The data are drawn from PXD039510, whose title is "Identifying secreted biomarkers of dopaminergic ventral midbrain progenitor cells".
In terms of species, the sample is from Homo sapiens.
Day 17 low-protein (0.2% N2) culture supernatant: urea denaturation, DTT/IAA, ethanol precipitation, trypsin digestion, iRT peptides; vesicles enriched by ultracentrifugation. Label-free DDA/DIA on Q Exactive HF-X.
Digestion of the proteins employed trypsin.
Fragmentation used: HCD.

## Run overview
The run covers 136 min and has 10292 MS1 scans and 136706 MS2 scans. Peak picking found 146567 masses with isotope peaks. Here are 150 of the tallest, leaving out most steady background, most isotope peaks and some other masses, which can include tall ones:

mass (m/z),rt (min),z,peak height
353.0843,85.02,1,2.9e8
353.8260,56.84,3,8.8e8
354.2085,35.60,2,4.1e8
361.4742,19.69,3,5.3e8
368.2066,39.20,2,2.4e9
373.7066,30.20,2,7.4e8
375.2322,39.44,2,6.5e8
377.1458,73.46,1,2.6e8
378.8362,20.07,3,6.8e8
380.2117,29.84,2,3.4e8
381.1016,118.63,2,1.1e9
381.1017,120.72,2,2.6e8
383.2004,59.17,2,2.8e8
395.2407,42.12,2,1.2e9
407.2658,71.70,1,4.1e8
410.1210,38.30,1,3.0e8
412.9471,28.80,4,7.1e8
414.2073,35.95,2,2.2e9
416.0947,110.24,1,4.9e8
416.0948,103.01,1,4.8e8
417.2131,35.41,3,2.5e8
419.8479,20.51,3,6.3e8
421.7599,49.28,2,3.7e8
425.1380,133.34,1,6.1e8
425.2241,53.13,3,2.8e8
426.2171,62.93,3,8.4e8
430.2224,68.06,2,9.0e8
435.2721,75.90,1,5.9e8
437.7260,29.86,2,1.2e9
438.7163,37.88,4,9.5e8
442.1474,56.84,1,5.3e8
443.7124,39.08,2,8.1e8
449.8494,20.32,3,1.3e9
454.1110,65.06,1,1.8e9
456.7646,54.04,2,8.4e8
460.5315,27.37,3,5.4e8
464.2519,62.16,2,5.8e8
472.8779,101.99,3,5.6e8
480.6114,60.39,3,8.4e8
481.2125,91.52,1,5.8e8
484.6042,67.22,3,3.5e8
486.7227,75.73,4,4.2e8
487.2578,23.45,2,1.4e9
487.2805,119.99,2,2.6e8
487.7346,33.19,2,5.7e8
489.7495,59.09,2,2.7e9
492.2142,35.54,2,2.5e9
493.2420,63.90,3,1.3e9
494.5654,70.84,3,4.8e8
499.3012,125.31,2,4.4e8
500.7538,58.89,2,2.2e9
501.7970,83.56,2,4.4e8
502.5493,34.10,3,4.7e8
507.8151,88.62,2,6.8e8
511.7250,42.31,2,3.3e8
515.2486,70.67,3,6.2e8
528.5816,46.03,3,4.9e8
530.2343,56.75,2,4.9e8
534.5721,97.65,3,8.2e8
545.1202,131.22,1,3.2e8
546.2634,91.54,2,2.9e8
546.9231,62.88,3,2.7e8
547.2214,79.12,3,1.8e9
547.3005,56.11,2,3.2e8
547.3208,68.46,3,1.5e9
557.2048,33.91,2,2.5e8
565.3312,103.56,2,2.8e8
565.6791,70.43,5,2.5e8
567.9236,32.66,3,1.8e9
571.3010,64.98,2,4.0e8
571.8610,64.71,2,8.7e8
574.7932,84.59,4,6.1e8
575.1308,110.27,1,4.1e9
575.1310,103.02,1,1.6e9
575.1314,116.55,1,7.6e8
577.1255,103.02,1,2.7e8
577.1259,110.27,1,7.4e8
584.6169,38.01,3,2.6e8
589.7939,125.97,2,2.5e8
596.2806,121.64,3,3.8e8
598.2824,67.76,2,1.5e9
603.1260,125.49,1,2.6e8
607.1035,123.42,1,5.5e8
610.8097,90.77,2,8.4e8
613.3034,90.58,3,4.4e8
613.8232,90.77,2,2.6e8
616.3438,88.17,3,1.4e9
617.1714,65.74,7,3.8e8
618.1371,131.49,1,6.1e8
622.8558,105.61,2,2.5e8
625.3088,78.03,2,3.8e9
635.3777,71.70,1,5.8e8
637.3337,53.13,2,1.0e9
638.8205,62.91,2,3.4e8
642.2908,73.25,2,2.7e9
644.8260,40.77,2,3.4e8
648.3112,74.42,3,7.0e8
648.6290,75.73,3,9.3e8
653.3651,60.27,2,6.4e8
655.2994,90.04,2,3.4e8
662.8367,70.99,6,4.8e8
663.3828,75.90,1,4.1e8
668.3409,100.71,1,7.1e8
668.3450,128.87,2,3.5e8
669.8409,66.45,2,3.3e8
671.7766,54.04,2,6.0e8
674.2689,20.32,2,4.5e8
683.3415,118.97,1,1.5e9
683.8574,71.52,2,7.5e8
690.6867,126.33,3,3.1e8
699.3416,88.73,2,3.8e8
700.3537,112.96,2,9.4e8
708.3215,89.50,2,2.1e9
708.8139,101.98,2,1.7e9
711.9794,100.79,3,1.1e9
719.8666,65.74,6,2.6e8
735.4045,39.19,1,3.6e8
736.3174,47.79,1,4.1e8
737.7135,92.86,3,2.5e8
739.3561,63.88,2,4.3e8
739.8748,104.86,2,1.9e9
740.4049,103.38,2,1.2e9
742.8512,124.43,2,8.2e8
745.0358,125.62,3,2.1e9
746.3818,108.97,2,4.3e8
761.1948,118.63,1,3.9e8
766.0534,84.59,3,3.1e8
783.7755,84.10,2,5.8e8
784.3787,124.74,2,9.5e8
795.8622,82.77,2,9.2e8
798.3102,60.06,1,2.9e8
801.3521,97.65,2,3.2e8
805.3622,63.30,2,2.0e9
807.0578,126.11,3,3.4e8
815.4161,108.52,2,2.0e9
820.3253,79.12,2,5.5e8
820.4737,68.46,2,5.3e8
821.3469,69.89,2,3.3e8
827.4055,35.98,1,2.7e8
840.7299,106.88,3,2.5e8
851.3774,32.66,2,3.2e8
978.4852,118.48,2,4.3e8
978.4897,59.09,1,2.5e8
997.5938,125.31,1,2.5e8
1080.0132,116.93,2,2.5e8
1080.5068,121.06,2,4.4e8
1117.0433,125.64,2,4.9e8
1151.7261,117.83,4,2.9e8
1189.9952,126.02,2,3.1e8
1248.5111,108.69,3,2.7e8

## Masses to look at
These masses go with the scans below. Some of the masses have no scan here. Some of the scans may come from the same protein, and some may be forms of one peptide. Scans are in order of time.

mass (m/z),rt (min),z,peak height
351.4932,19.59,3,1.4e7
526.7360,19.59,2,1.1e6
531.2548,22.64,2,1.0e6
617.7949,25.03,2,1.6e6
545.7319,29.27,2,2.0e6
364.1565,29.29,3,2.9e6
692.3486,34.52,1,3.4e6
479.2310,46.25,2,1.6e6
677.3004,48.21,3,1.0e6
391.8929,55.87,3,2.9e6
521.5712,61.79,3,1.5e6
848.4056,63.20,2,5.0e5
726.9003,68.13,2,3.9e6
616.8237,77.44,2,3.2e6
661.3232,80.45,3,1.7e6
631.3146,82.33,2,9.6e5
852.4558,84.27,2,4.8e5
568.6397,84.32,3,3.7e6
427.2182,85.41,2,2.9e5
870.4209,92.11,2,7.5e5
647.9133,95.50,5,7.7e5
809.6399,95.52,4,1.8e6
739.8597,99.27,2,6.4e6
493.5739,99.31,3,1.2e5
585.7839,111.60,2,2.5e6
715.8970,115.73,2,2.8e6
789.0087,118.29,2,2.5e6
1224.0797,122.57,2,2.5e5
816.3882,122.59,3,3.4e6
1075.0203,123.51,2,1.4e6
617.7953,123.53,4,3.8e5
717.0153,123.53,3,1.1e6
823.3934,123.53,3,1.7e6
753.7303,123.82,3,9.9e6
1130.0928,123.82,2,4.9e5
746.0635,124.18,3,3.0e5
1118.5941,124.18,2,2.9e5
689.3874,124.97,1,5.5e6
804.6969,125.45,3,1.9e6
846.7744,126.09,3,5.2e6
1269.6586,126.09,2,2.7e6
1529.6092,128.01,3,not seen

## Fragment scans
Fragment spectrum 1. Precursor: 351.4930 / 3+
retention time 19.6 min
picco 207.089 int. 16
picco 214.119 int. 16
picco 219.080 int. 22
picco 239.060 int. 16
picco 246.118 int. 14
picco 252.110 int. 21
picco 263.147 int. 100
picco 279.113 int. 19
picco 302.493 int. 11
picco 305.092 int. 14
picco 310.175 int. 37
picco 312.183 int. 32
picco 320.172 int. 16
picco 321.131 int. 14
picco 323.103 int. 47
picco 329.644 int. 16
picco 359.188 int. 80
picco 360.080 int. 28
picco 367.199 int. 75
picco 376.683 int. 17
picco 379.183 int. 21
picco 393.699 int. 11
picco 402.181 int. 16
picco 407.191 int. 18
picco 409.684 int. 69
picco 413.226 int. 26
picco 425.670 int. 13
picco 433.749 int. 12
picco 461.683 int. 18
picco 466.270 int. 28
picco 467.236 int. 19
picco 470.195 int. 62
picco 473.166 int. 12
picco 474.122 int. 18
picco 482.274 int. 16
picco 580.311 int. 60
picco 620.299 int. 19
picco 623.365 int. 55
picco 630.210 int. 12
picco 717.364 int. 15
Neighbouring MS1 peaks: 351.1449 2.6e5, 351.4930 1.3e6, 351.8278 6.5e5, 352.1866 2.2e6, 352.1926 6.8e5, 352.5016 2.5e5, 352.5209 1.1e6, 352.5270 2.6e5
Annotated peaks:
310.175 y2
359.188 y6(2+)
367.199 y3
461.683 y7-NH3(2+)
466.270 y4
470.195 y7(2+)
473.166 b3
474.122 int. C(+119.00)HN
580.311 y5
717.364 y6
Peptide candidates:
1. LC(+119.00)HNVGYK [very likely]

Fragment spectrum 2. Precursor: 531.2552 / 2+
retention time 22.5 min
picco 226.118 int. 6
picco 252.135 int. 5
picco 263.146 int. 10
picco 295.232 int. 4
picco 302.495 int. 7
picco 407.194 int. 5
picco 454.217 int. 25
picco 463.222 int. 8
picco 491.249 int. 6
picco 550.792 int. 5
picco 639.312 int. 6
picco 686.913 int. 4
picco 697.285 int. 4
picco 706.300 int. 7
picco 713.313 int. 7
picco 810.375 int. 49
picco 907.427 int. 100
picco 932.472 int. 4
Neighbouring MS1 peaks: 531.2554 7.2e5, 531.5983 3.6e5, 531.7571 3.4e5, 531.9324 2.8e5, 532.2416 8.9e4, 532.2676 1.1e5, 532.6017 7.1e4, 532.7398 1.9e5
Annotated peaks:
252.135 b3
454.217 y9(2+)
463.222 y5
810.375 y8
907.427 y9
Peptide candidates:
1. GPPPSYGGSSR [very likely]

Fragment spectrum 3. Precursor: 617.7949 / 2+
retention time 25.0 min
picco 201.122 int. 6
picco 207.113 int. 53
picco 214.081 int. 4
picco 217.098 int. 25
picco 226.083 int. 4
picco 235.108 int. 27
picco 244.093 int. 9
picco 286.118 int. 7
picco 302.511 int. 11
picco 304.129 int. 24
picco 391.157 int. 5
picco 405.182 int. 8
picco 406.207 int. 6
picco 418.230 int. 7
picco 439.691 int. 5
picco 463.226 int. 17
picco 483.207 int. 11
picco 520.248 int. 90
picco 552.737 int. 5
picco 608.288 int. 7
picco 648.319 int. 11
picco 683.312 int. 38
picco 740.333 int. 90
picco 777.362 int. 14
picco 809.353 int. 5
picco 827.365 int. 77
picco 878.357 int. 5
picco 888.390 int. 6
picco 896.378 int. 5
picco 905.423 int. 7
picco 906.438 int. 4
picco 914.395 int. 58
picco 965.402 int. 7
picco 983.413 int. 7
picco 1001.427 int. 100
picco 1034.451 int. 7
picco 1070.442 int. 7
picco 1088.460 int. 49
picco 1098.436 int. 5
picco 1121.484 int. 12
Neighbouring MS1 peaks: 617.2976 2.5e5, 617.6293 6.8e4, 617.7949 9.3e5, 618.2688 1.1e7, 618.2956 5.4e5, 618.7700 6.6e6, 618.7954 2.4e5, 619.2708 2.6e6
Annotated peaks:
201.122 b2
418.230 y4
552.737 y10-NH3(2+)
648.319 y6
777.362 y7
888.390 b8
905.423 y8
1034.451 y9
1070.442 b10-H2O
1088.460 b10
1121.484 y10
Peptide candidates:
1. LSEQETEAAEK [very likely]
Apparently also in the isolation window: FSSSSGYGGGSSR (2+, m/z 618.27): b2 235.108, y5 463.226, y6 520.248, y7 683.312, y8 740.333, y9 827.365, y10 914.395, y11 1001.427

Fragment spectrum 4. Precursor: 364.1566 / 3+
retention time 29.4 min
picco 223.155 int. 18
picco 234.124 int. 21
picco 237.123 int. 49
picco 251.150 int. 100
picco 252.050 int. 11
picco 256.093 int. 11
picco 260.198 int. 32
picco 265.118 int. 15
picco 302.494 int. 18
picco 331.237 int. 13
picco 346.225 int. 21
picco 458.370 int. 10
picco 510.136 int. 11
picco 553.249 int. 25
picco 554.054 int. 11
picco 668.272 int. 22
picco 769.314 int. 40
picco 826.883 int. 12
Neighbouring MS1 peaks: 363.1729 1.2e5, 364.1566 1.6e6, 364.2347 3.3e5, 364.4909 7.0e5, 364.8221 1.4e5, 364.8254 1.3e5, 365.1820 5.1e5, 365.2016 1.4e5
Annotated peaks:
260.198 y2
331.237 y3
510.136 int. TDC(+119.00)A
553.249 y4
668.272 y5
769.314 y6
Peptide candidates:
1. GTYTDC(+119.00)AIK [very likely]

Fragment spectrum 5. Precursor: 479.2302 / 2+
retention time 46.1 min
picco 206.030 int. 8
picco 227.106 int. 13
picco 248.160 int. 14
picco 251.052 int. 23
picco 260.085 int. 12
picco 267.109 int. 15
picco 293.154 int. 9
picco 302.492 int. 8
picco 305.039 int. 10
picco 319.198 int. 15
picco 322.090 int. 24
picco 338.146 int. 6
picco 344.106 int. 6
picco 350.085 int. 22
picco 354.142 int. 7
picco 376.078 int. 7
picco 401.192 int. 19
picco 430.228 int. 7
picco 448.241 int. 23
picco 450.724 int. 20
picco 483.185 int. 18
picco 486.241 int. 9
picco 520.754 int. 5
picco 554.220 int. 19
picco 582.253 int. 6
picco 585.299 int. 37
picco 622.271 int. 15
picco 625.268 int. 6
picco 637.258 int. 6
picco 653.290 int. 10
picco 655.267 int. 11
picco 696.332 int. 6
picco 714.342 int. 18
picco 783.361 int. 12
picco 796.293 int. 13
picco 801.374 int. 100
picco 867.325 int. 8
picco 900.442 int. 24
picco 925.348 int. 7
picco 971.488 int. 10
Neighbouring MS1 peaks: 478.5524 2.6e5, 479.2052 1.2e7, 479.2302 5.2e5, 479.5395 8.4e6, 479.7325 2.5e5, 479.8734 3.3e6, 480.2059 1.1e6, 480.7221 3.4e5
Annotated peaks: none
Peptide candidates: unknown

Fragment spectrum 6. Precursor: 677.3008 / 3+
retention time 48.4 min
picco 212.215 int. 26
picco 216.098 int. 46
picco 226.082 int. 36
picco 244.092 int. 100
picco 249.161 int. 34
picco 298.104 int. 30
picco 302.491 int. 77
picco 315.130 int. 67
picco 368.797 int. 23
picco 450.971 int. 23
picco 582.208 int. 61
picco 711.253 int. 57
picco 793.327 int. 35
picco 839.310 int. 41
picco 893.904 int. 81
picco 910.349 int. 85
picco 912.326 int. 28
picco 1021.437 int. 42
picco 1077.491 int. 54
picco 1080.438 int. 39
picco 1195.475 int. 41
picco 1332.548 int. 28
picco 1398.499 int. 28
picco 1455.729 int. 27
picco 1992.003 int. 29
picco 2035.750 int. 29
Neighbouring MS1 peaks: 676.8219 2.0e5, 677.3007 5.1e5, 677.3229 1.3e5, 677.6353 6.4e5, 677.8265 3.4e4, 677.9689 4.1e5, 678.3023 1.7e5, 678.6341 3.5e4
Annotated peaks:
216.098 a2
226.082 b2-H2O
244.092 b2
298.104 b3-NH3
315.130 b3
582.208 y4
711.253 y5
793.327 y14-NH3(2+)
839.310 y6
893.904 y16(2+)
910.349 y7
1080.438 y9
1195.475 y10
1332.548 y11
Peptide candidates:
1. NEAIQAAHDAVAQEGQC(+119.00)R [very likely]

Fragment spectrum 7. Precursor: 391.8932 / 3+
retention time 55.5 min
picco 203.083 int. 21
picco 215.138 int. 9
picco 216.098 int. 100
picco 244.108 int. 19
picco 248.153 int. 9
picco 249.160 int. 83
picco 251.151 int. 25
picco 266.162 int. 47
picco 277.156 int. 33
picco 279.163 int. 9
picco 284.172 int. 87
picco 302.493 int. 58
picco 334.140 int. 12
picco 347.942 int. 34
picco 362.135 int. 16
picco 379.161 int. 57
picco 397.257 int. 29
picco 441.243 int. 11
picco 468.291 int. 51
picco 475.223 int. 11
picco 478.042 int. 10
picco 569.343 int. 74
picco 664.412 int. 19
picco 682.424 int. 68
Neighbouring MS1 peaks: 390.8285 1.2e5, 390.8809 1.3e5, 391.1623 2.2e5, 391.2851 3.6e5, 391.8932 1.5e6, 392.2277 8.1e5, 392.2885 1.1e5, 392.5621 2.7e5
Annotated peaks:
215.138 int. LT
216.098 b2
249.160 int. YL-CO
251.151 int. IH
266.162 y2-H2O
277.156 int. YL
284.172 y2
362.135 b3-NH3
379.161 b3
397.257 y3
468.291 y4
475.223 b4-NH3
569.343 y5
664.412 y6-H2O
682.424 y6
Peptide candidates:
1. SQYLLTAIHK [near certain]

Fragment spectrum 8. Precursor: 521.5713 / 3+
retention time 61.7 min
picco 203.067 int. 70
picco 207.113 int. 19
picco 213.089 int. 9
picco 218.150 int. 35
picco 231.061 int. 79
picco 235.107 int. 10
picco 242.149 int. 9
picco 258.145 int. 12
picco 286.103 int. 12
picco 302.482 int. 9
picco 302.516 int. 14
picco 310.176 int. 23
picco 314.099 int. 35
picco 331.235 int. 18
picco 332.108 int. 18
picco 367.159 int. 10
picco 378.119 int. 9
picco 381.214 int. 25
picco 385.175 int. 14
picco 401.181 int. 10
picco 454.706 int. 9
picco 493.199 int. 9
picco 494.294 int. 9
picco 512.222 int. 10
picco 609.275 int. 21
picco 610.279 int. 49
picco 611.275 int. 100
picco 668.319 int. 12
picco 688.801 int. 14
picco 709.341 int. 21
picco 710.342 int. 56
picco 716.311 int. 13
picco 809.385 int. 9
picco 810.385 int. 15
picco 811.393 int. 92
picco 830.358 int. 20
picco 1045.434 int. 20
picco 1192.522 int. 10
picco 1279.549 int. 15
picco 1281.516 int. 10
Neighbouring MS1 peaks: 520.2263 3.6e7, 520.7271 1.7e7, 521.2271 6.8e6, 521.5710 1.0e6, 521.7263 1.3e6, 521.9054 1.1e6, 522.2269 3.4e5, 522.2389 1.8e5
Annotated peaks:
310.176 y2
381.214 y3
494.294 y4
688.801 y11(2+)
716.311 y5
830.358 y6
1045.434 y8
1192.522 y9
1279.549 y10
Peptide candidates:
1. VSPSFSQNC(+119.00)LAYK [very likely]

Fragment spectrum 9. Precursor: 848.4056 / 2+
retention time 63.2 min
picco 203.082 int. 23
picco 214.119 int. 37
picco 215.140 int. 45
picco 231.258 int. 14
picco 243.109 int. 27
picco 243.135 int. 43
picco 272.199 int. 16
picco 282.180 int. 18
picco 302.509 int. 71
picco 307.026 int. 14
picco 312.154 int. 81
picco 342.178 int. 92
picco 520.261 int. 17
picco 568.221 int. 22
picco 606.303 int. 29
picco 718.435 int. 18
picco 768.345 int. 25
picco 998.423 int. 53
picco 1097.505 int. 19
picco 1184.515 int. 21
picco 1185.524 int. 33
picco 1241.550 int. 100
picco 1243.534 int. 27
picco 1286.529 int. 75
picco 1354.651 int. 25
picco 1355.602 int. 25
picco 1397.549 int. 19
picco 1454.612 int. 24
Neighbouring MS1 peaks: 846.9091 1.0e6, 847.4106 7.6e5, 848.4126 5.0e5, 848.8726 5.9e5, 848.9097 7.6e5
Annotated peaks:
214.119 b2
342.178 b3
568.221 y4
768.345 y6
998.423 y8
1097.505 y9
1184.515 y10
1241.550 y11
1354.651 y12
Peptide candidates:
1. VNQIGSVTESLQAC(+119.00)K [likely]
2. VNQIGSVTESIQAC(+119.00)K [long shot]
Leucine and isoleucine cannot be told apart here.

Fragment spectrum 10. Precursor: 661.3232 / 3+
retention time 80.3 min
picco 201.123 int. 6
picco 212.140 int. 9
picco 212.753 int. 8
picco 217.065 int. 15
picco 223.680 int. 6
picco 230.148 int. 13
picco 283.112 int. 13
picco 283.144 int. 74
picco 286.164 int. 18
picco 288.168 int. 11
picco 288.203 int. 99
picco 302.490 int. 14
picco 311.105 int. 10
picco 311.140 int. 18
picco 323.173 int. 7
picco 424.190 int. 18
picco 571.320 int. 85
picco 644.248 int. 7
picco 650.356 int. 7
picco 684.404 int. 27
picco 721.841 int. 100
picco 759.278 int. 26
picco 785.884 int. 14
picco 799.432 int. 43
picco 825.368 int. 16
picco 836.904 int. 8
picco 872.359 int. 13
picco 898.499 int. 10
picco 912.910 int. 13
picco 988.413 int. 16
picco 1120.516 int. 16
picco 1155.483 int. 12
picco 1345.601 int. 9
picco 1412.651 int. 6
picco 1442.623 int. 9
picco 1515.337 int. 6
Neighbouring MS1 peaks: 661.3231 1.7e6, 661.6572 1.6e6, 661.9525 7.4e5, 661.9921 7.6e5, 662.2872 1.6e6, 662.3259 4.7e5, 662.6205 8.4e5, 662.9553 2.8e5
Annotated peaks:
212.140 int. TK-H2O
230.148 int. TK
283.144 a2
286.164 y5(2+)
288.203 y2
311.140 b2
323.173 int. PPQ
571.320 y5
684.404 y6
721.841 y12(2+)
759.278 int. PPQC(+119.00)VD
785.884 y13(2+)
799.432 y7
898.499 y8
1120.516 y9
Peptide candidates:
1. FYTKPPQC(+119.00)VDIPADLR [very likely]

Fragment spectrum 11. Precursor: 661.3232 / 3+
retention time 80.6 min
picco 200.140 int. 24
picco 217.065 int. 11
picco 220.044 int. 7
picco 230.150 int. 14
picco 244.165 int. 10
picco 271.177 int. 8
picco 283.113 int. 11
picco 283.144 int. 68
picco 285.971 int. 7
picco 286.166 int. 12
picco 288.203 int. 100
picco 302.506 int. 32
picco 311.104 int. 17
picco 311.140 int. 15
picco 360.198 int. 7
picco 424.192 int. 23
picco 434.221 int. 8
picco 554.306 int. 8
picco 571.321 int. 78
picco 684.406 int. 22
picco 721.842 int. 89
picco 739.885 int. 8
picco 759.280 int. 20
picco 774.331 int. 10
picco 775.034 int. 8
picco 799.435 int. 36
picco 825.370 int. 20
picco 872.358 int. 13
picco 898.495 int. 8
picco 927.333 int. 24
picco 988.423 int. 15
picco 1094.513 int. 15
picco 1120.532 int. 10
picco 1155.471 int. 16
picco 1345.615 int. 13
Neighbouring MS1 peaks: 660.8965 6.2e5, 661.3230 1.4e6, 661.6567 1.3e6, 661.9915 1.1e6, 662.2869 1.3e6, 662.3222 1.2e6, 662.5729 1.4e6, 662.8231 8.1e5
The same precursor as scan 10 and at about the same time. Shared peaks include scan 10's b2, y2, y5, y5(2+), y6, y7, y8 and y12(2+).
Annotated peaks:
230.150 int. TK
271.177 y2-NH3
283.144 a2
286.166 y5(2+)
288.203 y2
311.140 b2
571.321 y5
684.406 y6
721.842 y12(2+)
759.280 int. PPQC(+119.00)VD
799.435 y7
898.495 y8
1345.615 y11
Peptide candidates:
1. FYTKPPQC(+119.00)VDIPADLR [very likely]

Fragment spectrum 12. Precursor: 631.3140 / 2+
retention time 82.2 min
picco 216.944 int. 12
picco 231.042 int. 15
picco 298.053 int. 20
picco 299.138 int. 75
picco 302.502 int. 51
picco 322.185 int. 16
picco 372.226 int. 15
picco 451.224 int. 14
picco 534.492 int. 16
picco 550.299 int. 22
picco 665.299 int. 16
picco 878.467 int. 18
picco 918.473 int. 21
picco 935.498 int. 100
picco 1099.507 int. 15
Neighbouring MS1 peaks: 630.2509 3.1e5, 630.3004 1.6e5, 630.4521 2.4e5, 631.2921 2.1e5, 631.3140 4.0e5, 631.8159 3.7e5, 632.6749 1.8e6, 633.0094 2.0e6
Annotated peaks:
299.138 a2
322.185 y2
451.224 y3
550.299 y4
878.467 y7
918.473 y8-NH3
935.498 y8
Peptide candidates:
1. YYGNTLVEFR [near certain]

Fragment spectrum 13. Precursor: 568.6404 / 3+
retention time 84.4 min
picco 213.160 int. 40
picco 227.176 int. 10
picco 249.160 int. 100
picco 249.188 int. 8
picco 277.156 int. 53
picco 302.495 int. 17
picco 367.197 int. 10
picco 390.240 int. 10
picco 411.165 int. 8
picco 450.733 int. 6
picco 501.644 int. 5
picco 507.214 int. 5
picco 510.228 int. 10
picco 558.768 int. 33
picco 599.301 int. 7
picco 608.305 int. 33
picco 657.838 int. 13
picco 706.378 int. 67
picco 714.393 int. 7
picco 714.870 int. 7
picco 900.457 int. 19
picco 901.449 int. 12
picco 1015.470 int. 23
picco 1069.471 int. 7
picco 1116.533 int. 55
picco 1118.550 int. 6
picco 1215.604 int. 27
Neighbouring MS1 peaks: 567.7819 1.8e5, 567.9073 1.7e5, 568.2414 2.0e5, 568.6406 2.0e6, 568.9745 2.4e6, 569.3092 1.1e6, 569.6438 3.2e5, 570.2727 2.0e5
Annotated peaks:
213.160 int. IV
227.176 int. LI
249.160 a2
277.156 b2
367.197 y3
390.240 b3
411.165 int. TDGH
450.733 y8(2+)
558.768 y10(2+)
599.301 y11-H2O(2+)
608.305 y11(2+)
657.838 y12(2+)
706.378 y6
900.457 y8
1116.533 y10
1215.604 y11
Peptide candidates:
1. YLIVVTDGHPLEGYK [near certain]

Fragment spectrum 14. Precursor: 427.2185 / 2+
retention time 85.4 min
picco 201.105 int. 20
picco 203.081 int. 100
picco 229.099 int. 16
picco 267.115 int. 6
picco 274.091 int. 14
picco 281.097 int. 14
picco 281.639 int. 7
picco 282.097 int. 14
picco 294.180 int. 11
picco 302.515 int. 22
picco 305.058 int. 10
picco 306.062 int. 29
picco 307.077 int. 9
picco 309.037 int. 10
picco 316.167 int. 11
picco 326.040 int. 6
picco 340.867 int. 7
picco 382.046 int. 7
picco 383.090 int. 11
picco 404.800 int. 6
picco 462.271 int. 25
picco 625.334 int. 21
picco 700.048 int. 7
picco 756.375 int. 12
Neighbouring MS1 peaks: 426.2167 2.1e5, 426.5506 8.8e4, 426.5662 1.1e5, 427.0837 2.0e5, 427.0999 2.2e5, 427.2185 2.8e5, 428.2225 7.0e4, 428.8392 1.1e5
Annotated peaks:
201.105 a2
229.099 b2
294.180 y2
316.167 int. PAF
462.271 y4
625.334 y5
756.375 y6
Peptide candidates:
1. PMYPAFK [near certain]

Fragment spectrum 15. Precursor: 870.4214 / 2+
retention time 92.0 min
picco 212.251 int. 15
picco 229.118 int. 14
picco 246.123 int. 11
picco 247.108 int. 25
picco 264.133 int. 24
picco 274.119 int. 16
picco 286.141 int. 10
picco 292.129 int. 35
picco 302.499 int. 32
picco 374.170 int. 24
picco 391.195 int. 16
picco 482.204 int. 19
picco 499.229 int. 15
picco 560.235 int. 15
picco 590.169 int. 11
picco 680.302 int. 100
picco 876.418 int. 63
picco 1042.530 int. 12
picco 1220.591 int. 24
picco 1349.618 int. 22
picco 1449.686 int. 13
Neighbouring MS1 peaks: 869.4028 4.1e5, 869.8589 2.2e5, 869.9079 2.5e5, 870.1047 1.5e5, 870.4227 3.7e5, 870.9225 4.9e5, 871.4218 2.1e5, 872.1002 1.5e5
Annotated peaks:
229.118 int. VE
264.133 a2
274.119 b2-H2O
286.141 int. VEG
292.129 b2
374.170 b3-NH3
391.195 b3
482.204 y3
499.229 int. PTHY
560.235 b5-NH3
680.302 y5
876.418 y7
1042.530 b10-H2O
1220.591 y11
1349.618 y12
Peptide candidates:
1. QYVEGSSIPVPTHYY [very likely]

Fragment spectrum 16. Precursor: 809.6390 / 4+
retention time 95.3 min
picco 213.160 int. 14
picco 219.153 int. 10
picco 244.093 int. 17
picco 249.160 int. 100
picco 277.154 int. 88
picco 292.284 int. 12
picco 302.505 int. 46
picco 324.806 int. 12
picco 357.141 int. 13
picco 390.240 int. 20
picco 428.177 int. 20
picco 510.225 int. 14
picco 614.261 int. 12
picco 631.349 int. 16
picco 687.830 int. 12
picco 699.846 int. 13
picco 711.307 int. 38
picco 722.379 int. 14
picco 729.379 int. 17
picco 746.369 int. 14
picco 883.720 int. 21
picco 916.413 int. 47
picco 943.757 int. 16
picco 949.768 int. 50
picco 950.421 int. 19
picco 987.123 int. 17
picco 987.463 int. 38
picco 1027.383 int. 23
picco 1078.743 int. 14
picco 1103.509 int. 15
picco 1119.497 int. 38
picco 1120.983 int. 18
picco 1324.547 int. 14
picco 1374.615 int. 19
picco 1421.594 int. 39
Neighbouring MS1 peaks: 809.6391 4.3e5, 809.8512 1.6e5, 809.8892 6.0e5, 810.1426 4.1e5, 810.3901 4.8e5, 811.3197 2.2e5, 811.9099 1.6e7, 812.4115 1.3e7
Annotated peaks:
213.160 int. IV
244.093 int. NE
249.160 a2
277.154 b2
390.240 b3
631.349 y6
711.307 y13(2+)
746.369 y7
916.413 y25(3+)
987.123 y27(3+)
987.463 y27(3+) 13C
1119.497 y20(2+)
1324.547 y12
1421.594 y13
Peptide candidates:
1. YLIVVTDGHPLEGYKEPC(+119.00)GGLEDAVNEAK [long shot]

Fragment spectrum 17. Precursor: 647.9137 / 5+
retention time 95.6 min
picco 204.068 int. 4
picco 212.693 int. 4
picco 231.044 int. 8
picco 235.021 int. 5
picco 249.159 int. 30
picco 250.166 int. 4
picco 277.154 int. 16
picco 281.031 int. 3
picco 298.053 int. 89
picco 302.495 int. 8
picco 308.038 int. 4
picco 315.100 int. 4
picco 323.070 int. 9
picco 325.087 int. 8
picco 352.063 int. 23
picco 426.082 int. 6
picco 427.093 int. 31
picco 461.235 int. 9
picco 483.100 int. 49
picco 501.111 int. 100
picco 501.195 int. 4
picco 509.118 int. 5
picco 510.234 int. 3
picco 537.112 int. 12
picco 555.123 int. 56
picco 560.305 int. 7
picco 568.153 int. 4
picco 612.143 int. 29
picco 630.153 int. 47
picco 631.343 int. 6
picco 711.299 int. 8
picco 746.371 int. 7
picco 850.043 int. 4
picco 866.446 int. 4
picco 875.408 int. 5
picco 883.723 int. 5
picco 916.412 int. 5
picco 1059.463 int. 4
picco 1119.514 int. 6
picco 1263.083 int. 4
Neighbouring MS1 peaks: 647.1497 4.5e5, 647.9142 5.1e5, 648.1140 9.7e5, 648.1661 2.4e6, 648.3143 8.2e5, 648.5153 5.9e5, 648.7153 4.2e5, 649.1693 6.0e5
Annotated peaks:
249.159 a2
277.154 b2
461.235 y4
560.305 y5
631.343 y6
711.299 y13(2+)
746.371 y7
875.408 y8
916.412 y25(3+)
1119.514 y20(2+)
Peptide candidates:
1. YLIVVTDGHPLEGYKEPC(+119.00)GGLEDAVNEAK [long shot]

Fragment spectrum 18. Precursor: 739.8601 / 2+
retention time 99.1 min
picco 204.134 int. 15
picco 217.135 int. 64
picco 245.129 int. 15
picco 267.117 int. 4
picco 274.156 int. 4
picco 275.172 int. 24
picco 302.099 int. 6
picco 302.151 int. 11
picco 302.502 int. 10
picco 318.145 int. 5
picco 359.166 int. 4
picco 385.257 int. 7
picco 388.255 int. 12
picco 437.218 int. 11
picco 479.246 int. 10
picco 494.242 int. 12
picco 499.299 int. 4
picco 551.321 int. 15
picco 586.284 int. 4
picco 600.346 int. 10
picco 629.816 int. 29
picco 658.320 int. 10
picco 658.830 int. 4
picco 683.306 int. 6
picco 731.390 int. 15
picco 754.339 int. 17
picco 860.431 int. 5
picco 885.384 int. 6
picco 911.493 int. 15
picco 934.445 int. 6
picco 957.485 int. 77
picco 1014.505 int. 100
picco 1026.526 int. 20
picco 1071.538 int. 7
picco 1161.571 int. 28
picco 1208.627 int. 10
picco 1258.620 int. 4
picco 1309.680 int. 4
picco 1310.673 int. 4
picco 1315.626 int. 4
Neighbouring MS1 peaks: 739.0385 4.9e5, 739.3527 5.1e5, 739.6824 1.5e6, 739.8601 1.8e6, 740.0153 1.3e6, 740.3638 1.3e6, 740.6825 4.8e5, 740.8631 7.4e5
Annotated peaks:
217.135 int. PF-CO
245.129 int. PF
302.151 int. GPF
318.145 b3
385.257 y3
479.246 y8(2+)
499.299 y4
600.346 y5
629.816 y11(2+)
658.320 y12(2+)
731.390 y6
860.431 y7
957.485 y8
1014.505 y9
1161.571 y10
1258.620 y11
1315.626 y12
Peptide candidates:
1. YGPFGPEMTNPLR [near certain]

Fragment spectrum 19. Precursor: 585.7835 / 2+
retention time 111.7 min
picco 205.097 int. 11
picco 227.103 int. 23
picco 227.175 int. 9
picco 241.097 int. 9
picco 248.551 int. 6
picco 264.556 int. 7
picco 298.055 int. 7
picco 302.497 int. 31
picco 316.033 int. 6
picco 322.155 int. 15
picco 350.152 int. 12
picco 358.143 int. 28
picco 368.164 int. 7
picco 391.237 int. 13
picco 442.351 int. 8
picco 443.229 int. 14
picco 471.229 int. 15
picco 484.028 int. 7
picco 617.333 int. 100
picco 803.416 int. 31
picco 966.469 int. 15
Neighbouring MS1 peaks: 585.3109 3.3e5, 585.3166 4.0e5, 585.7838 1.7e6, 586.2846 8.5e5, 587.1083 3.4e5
Annotated peaks:
205.097 b2
227.103 int. PE
350.152 b3-H2O
358.143 int. PEM
368.164 b3
391.237 y3
471.229 int. PEML
617.333 y5
803.416 y6
966.469 y7
Peptide candidates:
1. GFYWPEMLK [very likely]

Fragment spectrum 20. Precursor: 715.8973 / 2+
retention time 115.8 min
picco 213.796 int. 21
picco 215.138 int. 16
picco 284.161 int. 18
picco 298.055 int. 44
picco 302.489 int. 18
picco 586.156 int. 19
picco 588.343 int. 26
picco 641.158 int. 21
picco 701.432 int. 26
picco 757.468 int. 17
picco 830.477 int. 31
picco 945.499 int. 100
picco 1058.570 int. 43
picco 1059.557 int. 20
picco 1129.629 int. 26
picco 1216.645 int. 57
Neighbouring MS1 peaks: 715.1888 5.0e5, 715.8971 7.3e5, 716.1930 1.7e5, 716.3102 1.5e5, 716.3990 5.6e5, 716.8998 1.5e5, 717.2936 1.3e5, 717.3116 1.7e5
Annotated peaks:
215.138 b2
284.161 b3-H2O
588.343 y5
701.432 y6
830.477 y7
945.499 y8
1058.570 y9
1129.629 y10
1216.645 y11
Peptide candidates:
1. LTSALDELLQATR [near certain]

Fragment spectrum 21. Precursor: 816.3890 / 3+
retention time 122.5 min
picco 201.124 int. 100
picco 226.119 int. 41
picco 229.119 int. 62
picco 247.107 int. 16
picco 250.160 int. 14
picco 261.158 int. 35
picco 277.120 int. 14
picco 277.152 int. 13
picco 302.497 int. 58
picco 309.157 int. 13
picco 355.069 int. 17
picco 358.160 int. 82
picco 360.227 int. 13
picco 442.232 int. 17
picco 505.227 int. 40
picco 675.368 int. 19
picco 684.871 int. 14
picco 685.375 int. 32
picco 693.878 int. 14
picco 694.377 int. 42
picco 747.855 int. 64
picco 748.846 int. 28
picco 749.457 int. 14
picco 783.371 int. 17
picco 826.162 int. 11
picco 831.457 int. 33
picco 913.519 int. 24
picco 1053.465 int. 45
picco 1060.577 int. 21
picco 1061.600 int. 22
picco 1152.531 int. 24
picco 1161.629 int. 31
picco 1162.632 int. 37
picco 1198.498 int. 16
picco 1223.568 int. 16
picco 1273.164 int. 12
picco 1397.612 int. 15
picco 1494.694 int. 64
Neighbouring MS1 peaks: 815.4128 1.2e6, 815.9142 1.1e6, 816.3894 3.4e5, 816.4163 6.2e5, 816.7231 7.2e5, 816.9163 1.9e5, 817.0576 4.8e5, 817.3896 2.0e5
Annotated peaks:
201.124 a2
229.119 b2
261.158 y3
277.120 int. EF
358.160 b3
360.227 y4
442.232 int. PSSAV
505.227 b4
675.368 y7
747.855 y15(2+)
783.371 y16(2+)
831.457 y9
1053.465 y10
1152.531 y11
1223.568 y12
1397.612 y14
1494.694 y15
Peptide candidates:
1. DIEFIYTAPSSAVC(+119.00)GVSLDVGGK [very likely]

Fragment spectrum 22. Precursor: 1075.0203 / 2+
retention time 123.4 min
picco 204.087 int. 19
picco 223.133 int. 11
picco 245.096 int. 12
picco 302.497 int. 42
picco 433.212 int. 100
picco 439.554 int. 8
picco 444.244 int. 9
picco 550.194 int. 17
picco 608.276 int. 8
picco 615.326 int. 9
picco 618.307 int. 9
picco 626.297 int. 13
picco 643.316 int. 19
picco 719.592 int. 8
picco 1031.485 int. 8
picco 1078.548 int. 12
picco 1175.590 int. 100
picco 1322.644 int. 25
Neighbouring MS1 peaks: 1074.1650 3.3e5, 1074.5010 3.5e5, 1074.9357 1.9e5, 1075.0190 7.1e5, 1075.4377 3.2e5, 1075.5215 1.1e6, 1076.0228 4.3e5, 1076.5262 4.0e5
Annotated peaks:
444.244 y4
550.194 b5-NH3
618.307 y6
1078.548 y10
1175.590 y11
Peptide candidates:
1. QMSYGFLFPPYLSSSPEAK [very likely]

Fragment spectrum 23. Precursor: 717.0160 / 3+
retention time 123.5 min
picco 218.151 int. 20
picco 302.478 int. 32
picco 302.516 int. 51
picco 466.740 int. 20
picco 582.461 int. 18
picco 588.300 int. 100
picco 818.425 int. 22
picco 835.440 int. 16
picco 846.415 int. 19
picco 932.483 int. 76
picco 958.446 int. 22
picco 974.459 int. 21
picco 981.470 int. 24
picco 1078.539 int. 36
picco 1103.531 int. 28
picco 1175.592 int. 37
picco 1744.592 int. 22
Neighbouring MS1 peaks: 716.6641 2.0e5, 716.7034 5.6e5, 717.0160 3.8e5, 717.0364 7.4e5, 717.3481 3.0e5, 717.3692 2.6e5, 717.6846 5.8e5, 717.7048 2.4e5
Annotated peaks:
218.151 y2
588.300 y11(2+)
818.425 y8
1078.539 y10
1175.592 y11
Peptide candidates:
1. QMSYGFLFPPYLSSSPEAK [very likely]

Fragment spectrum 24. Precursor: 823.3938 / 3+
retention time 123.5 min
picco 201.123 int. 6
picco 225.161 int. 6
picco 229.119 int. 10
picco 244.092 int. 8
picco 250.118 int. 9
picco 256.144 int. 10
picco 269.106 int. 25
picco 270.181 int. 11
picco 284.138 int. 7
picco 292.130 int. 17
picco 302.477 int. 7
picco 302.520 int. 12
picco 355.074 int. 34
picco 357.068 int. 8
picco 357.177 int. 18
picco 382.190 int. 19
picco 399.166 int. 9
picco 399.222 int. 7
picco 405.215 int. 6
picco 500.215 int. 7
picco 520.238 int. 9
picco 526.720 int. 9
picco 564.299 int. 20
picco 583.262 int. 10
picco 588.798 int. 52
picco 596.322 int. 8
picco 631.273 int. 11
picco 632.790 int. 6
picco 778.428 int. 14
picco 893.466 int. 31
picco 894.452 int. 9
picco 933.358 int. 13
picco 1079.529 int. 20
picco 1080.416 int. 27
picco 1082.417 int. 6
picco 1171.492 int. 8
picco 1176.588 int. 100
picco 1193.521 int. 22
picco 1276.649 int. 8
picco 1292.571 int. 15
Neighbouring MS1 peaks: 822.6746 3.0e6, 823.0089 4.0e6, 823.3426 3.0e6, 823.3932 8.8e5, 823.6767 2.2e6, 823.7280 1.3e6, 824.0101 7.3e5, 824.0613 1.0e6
Annotated peaks:
201.123 int. LS
256.144 int. PW-CO
269.106 b2
284.138 int. PW
382.190 b3
399.166 int. PWD
500.215 int. PWDT
564.299 y5
588.798 y10(2+)
596.322 b5
778.428 y7
893.466 y8
933.358 b7
1079.529 y9
1080.416 b8
1176.588 y10
1193.521 b9
1292.571 b10
Peptide candidates:
1. MHITLC(+119.00)DFIVPWDTLSTTQK [very likely]

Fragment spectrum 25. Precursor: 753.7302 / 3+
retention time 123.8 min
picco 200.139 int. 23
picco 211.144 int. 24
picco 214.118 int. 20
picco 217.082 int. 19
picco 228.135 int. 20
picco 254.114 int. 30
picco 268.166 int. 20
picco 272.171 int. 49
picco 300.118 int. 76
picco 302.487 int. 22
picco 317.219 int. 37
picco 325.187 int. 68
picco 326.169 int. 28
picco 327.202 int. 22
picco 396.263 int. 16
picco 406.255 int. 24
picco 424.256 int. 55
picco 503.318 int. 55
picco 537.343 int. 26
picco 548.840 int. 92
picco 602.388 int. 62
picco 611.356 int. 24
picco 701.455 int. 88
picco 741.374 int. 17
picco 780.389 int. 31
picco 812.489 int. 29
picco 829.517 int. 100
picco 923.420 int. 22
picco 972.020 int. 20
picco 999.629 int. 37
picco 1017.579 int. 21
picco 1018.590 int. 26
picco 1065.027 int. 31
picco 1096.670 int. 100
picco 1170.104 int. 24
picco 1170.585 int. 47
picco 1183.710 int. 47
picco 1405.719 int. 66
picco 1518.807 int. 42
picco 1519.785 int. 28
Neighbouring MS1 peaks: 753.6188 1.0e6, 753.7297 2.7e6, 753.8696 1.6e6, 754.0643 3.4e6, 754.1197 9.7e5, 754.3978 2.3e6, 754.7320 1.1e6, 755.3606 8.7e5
Annotated peaks:
200.139 int. LN-CO
211.144 int. PL
214.118 int. NV
217.082 b2
228.135 int. LN
268.166 int. PGI
300.118 b3-H2O
317.219 y3
325.187 int. PLN
327.202 int. LNV
406.255 y8-H2O(2+)
424.256 int. PLNV
503.318 y5
537.343 int. PLNVL
548.840 y11(2+)
602.388 y6
701.455 y7
741.374 b7
812.489 y8-NH3
829.517 y8
999.629 y10
1096.670 y11
1183.710 y12
1405.719 y13
1518.807 y14
Peptide candidates:
1. DTTPLNVLC(+119.00)SPGIQVVSVGIK [very likely]

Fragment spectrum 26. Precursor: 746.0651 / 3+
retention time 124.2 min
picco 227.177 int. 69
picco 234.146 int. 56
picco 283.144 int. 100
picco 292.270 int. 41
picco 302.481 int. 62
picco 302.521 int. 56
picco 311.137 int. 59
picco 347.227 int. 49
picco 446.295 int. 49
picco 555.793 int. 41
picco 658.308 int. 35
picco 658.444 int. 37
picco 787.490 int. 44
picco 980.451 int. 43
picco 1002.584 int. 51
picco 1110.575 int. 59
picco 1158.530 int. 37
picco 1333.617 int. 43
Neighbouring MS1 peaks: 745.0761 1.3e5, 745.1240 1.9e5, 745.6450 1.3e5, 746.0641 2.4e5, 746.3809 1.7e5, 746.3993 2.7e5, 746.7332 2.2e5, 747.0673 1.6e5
Annotated peaks:
227.177 b2
234.146 y2
347.227 y3
446.295 y4
658.444 y6
787.490 y7
1002.584 y9
Peptide candidates:
1. LIYPALDDEGFSQEVIVLSK [very likely]

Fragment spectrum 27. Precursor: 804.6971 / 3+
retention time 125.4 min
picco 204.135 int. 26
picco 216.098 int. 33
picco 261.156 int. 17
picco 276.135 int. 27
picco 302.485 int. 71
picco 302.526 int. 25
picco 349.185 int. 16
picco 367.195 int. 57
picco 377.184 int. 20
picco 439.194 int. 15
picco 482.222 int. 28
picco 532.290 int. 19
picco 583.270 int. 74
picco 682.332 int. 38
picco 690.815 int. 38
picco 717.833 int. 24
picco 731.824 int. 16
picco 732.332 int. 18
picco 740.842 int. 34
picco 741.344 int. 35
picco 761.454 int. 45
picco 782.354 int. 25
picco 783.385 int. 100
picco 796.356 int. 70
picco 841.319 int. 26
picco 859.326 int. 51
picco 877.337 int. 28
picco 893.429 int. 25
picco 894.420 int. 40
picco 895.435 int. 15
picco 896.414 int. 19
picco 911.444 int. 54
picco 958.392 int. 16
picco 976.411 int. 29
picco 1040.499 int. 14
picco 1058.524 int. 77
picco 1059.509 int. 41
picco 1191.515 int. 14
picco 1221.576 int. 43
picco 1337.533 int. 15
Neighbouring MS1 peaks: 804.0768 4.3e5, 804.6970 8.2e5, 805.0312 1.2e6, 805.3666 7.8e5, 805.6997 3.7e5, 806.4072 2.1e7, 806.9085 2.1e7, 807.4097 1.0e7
Annotated peaks:
204.135 y2
216.098 int. SQ
276.135 int. FQ
349.185 y3-H2O
367.195 y3
439.194 int. QYF
482.222 y4
583.270 y5
682.332 y6
783.385 y7
859.326 b7-H2O
877.337 b7
893.429 y8-H2O
894.420 y8-NH3
911.444 y8
958.392 b8-H2O
976.411 b8
1040.499 y9-H2O
1058.524 y9
1191.515 b10
1221.576 y10
1337.533 b11-NH3
Peptide candidates:
1. EPC(+119.00)VESLVSQYFQTVTDYGK [likely]

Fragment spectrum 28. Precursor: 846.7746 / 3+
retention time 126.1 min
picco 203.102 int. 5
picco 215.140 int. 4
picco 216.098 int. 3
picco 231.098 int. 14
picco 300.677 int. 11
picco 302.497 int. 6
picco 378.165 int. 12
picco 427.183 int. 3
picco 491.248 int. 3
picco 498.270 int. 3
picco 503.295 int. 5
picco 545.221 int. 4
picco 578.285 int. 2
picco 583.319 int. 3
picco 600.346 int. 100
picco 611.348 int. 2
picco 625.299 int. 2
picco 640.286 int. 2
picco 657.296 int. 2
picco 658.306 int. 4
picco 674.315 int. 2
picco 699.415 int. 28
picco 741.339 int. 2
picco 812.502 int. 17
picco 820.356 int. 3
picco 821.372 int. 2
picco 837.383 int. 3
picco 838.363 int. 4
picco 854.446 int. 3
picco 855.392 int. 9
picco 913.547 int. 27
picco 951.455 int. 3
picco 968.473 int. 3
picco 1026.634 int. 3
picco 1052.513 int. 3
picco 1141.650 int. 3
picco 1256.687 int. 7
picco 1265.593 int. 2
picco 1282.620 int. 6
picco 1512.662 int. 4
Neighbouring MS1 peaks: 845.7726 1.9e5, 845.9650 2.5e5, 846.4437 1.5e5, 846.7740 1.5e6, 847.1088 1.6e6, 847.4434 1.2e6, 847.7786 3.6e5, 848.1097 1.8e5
Annotated peaks:
203.102 a2
215.140 int. LT
216.098 int. TN
231.098 b2
300.677 y6(2+)
378.165 b3
491.248 b4
503.295 y5
578.285 b5
583.319 y6-NH3
600.346 y6
674.315 b6-H2O
699.415 y7
812.502 y8
837.383 b7-H2O
838.363 b7-NH3
855.392 b7
913.547 y9
951.455 b8-NH3
968.473 b8
1026.634 y10
1052.513 b9-NH3
1141.650 y11
1256.687 y12
1265.593 b11-NH3
1282.620 b11
1512.662 b13
Peptide candidates:
1. TEFLSNYLTNVDDITLVPGTLGR [near certain]

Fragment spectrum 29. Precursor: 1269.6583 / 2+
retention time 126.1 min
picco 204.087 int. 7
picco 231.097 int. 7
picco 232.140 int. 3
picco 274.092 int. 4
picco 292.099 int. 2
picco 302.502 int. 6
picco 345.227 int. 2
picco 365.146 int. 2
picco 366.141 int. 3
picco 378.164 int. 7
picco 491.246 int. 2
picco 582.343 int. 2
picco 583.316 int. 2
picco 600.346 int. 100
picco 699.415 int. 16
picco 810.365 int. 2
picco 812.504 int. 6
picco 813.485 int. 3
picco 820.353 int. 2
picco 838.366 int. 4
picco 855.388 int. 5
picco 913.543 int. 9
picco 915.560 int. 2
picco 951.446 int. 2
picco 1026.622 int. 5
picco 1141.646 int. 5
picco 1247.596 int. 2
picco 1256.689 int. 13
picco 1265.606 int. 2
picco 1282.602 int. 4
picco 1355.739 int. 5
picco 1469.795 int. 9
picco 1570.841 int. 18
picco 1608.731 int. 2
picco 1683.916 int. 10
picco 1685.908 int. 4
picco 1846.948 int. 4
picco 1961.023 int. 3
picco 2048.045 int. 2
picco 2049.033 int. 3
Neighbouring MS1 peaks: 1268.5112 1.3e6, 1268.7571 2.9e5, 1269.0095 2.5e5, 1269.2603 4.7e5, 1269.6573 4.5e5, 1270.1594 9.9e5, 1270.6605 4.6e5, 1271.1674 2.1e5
Same neutral mass as scan 28, at another charge and at about the same time. The peaks in common include that scan's b7, y6, y7, y8, y9, y10, y11 and y12.
Annotated peaks:
231.097 b2
232.140 y2
345.227 y3
365.146 int. SNY
378.164 b3
491.246 b4
582.343 y6-H2O
583.316 y6-NH3
600.346 y6
699.415 y7
812.504 y8
838.366 b7-NH3
855.388 b7
913.543 y9
951.446 b8-NH3
1026.622 y10
1141.646 y11
1256.689 y12
1265.606 b11-NH3
1355.739 y13
1469.795 y14
1570.841 y15
1608.731 b14-NH3
1683.916 y16
1961.023 y18
2048.045 y19
2049.033 y19 13C
Peptide candidates:
1. TEFLSNYLTNVDDITLVPGTLGR [near certain]

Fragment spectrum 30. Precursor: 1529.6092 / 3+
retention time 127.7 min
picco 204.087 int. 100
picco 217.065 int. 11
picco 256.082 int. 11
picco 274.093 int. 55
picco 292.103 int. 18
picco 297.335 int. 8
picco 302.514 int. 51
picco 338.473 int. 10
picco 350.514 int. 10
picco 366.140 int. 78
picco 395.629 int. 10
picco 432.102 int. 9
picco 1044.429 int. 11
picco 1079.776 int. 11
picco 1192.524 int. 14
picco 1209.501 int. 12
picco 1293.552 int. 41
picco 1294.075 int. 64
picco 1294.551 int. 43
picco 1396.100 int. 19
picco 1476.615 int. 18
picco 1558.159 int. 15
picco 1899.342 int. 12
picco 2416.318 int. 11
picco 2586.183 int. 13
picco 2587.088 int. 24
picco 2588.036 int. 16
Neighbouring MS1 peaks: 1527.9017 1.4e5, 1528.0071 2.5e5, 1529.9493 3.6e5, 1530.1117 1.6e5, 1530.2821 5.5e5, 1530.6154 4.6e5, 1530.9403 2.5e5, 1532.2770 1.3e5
Annotated peaks: none
Peptide candidates: none found

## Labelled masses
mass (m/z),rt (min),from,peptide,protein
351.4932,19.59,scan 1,LC(+119.00)HNVGYK,SFRP1
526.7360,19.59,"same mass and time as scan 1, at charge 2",LC(+119.00)HNVGYK,SFRP1
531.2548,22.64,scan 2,GPPPSYGGSSR,RBMX (or a close relative)
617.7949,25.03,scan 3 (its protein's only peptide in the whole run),LSEQETEAAEK,NSG1 (rests on one peptide)
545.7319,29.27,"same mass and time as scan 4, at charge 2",GTYTDC(+119.00)AIK,COL6A1
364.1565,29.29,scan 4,GTYTDC(+119.00)AIK,COL6A1
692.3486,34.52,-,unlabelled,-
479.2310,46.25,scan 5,unlabelled,-
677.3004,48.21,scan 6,NEAIQAAHDAVAQEGQC(+119.00)R,UCHL1
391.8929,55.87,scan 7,SQYLLTAIHK,SFRP1
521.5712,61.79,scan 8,VSPSFSQNC(+119.00)LAYK,ENPP2
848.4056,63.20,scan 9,VNQIGSVTESLQAC(+119.00)K (I or L uncertain),ENO1 (or a close relative)
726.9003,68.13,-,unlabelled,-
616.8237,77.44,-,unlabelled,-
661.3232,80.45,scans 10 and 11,FYTKPPQC(+119.00)VDIPADLR,SFRP1
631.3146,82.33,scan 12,YYGNTLVEFR,OLFML2B
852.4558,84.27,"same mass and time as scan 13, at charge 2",YLIVVTDGHPLEGYK,COL6A1
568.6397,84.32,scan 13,YLIVVTDGHPLEGYK,COL6A1
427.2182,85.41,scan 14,PMYPAFK,ENPP2
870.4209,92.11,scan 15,QYVEGSSIPVPTHYY,ENPP2
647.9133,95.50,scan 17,YLIVVTDGHPLEGYKEPC(+119.00)GGLEDAVNEAK (only a guess),"COL6A1, if the peptide is right"
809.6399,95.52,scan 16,YLIVVTDGHPLEGYKEPC(+119.00)GGLEDAVNEAK (only a guess),"COL6A1, if the peptide is right"
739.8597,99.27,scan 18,YGPFGPEMTNPLR,ENPP2
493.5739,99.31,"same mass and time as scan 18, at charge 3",YGPFGPEMTNPLR,ENPP2
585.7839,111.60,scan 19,GFYWPEMLK,SFRP1
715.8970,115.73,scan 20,LTSALDELLQATR,PTX3
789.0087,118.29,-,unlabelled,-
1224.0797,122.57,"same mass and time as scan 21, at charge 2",DIEFIYTAPSSAVC(+119.00)GVSLDVGGK,TIMP2
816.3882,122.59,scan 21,DIEFIYTAPSSAVC(+119.00)GVSLDVGGK,TIMP2
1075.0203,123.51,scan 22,QMSYGFLFPPYLSSSPEAK,ENPP2
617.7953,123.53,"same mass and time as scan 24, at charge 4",MHITLC(+119.00)DFIVPWDTLSTTQK,TIMP2
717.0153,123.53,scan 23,QMSYGFLFPPYLSSSPEAK,ENPP2
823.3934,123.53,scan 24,MHITLC(+119.00)DFIVPWDTLSTTQK,TIMP2
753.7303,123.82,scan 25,DTTPLNVLC(+119.00)SPGIQVVSVGIK,COL6A1
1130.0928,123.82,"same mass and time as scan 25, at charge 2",DTTPLNVLC(+119.00)SPGIQVVSVGIK,COL6A1
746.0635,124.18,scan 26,LIYPALDDEGFSQEVIVLSK,OLFML2B
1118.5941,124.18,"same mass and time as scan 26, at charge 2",LIYPALDDEGFSQEVIVLSK,OLFML2B
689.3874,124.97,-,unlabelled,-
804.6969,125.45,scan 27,EPC(+119.00)VESLVSQYFQTVTDYGK (uncertain),"APOA2, if the peptide is right"
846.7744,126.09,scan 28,TEFLSNYLTNVDDITLVPGTLGR,ENPP2
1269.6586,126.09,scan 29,TEFLSNYLTNVDDITLVPGTLGR,ENPP2
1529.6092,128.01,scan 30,unlabelled,-

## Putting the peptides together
- Scans 1, 7, 10, 11 and 19: 4 peptides of Secreted frizzled-related protein 1 (SFRP1, Q8N474). These scans cover residues 51-74, 148-156 and 277-286 of its 314 residues.
- Scans 4, 13 and 25: 3 peptides of Collagen alpha-1(VI) chain (COL6A1, P12109). These scans cover residues 126-134, 152-166 and 737-757 of its 1028 residues. Scans 16 and 17 may belong here too.
- Scans 8, 14, 15, 18, 22, 23, 28 and 29: 6 peptides of Autotaxin (ENPP2, Q13822). These scans cover residues 318-330, 370-392, 659-671, 675-693, 704-710 and 755-769 of its 863 residues.
- Scans 12 and 26: 2 peptides of Olfactomedin-like protein 2B (OLFML2B, Q68BL8). These scans cover residues 534-543 and 631-650 of its 750 residues.
- Scans 21 and 24: 2 peptides of Metalloproteinase inhibitor 2 (TIMP2, P16035). These scans cover residues 85-107 and 122-141 of its 220 residues.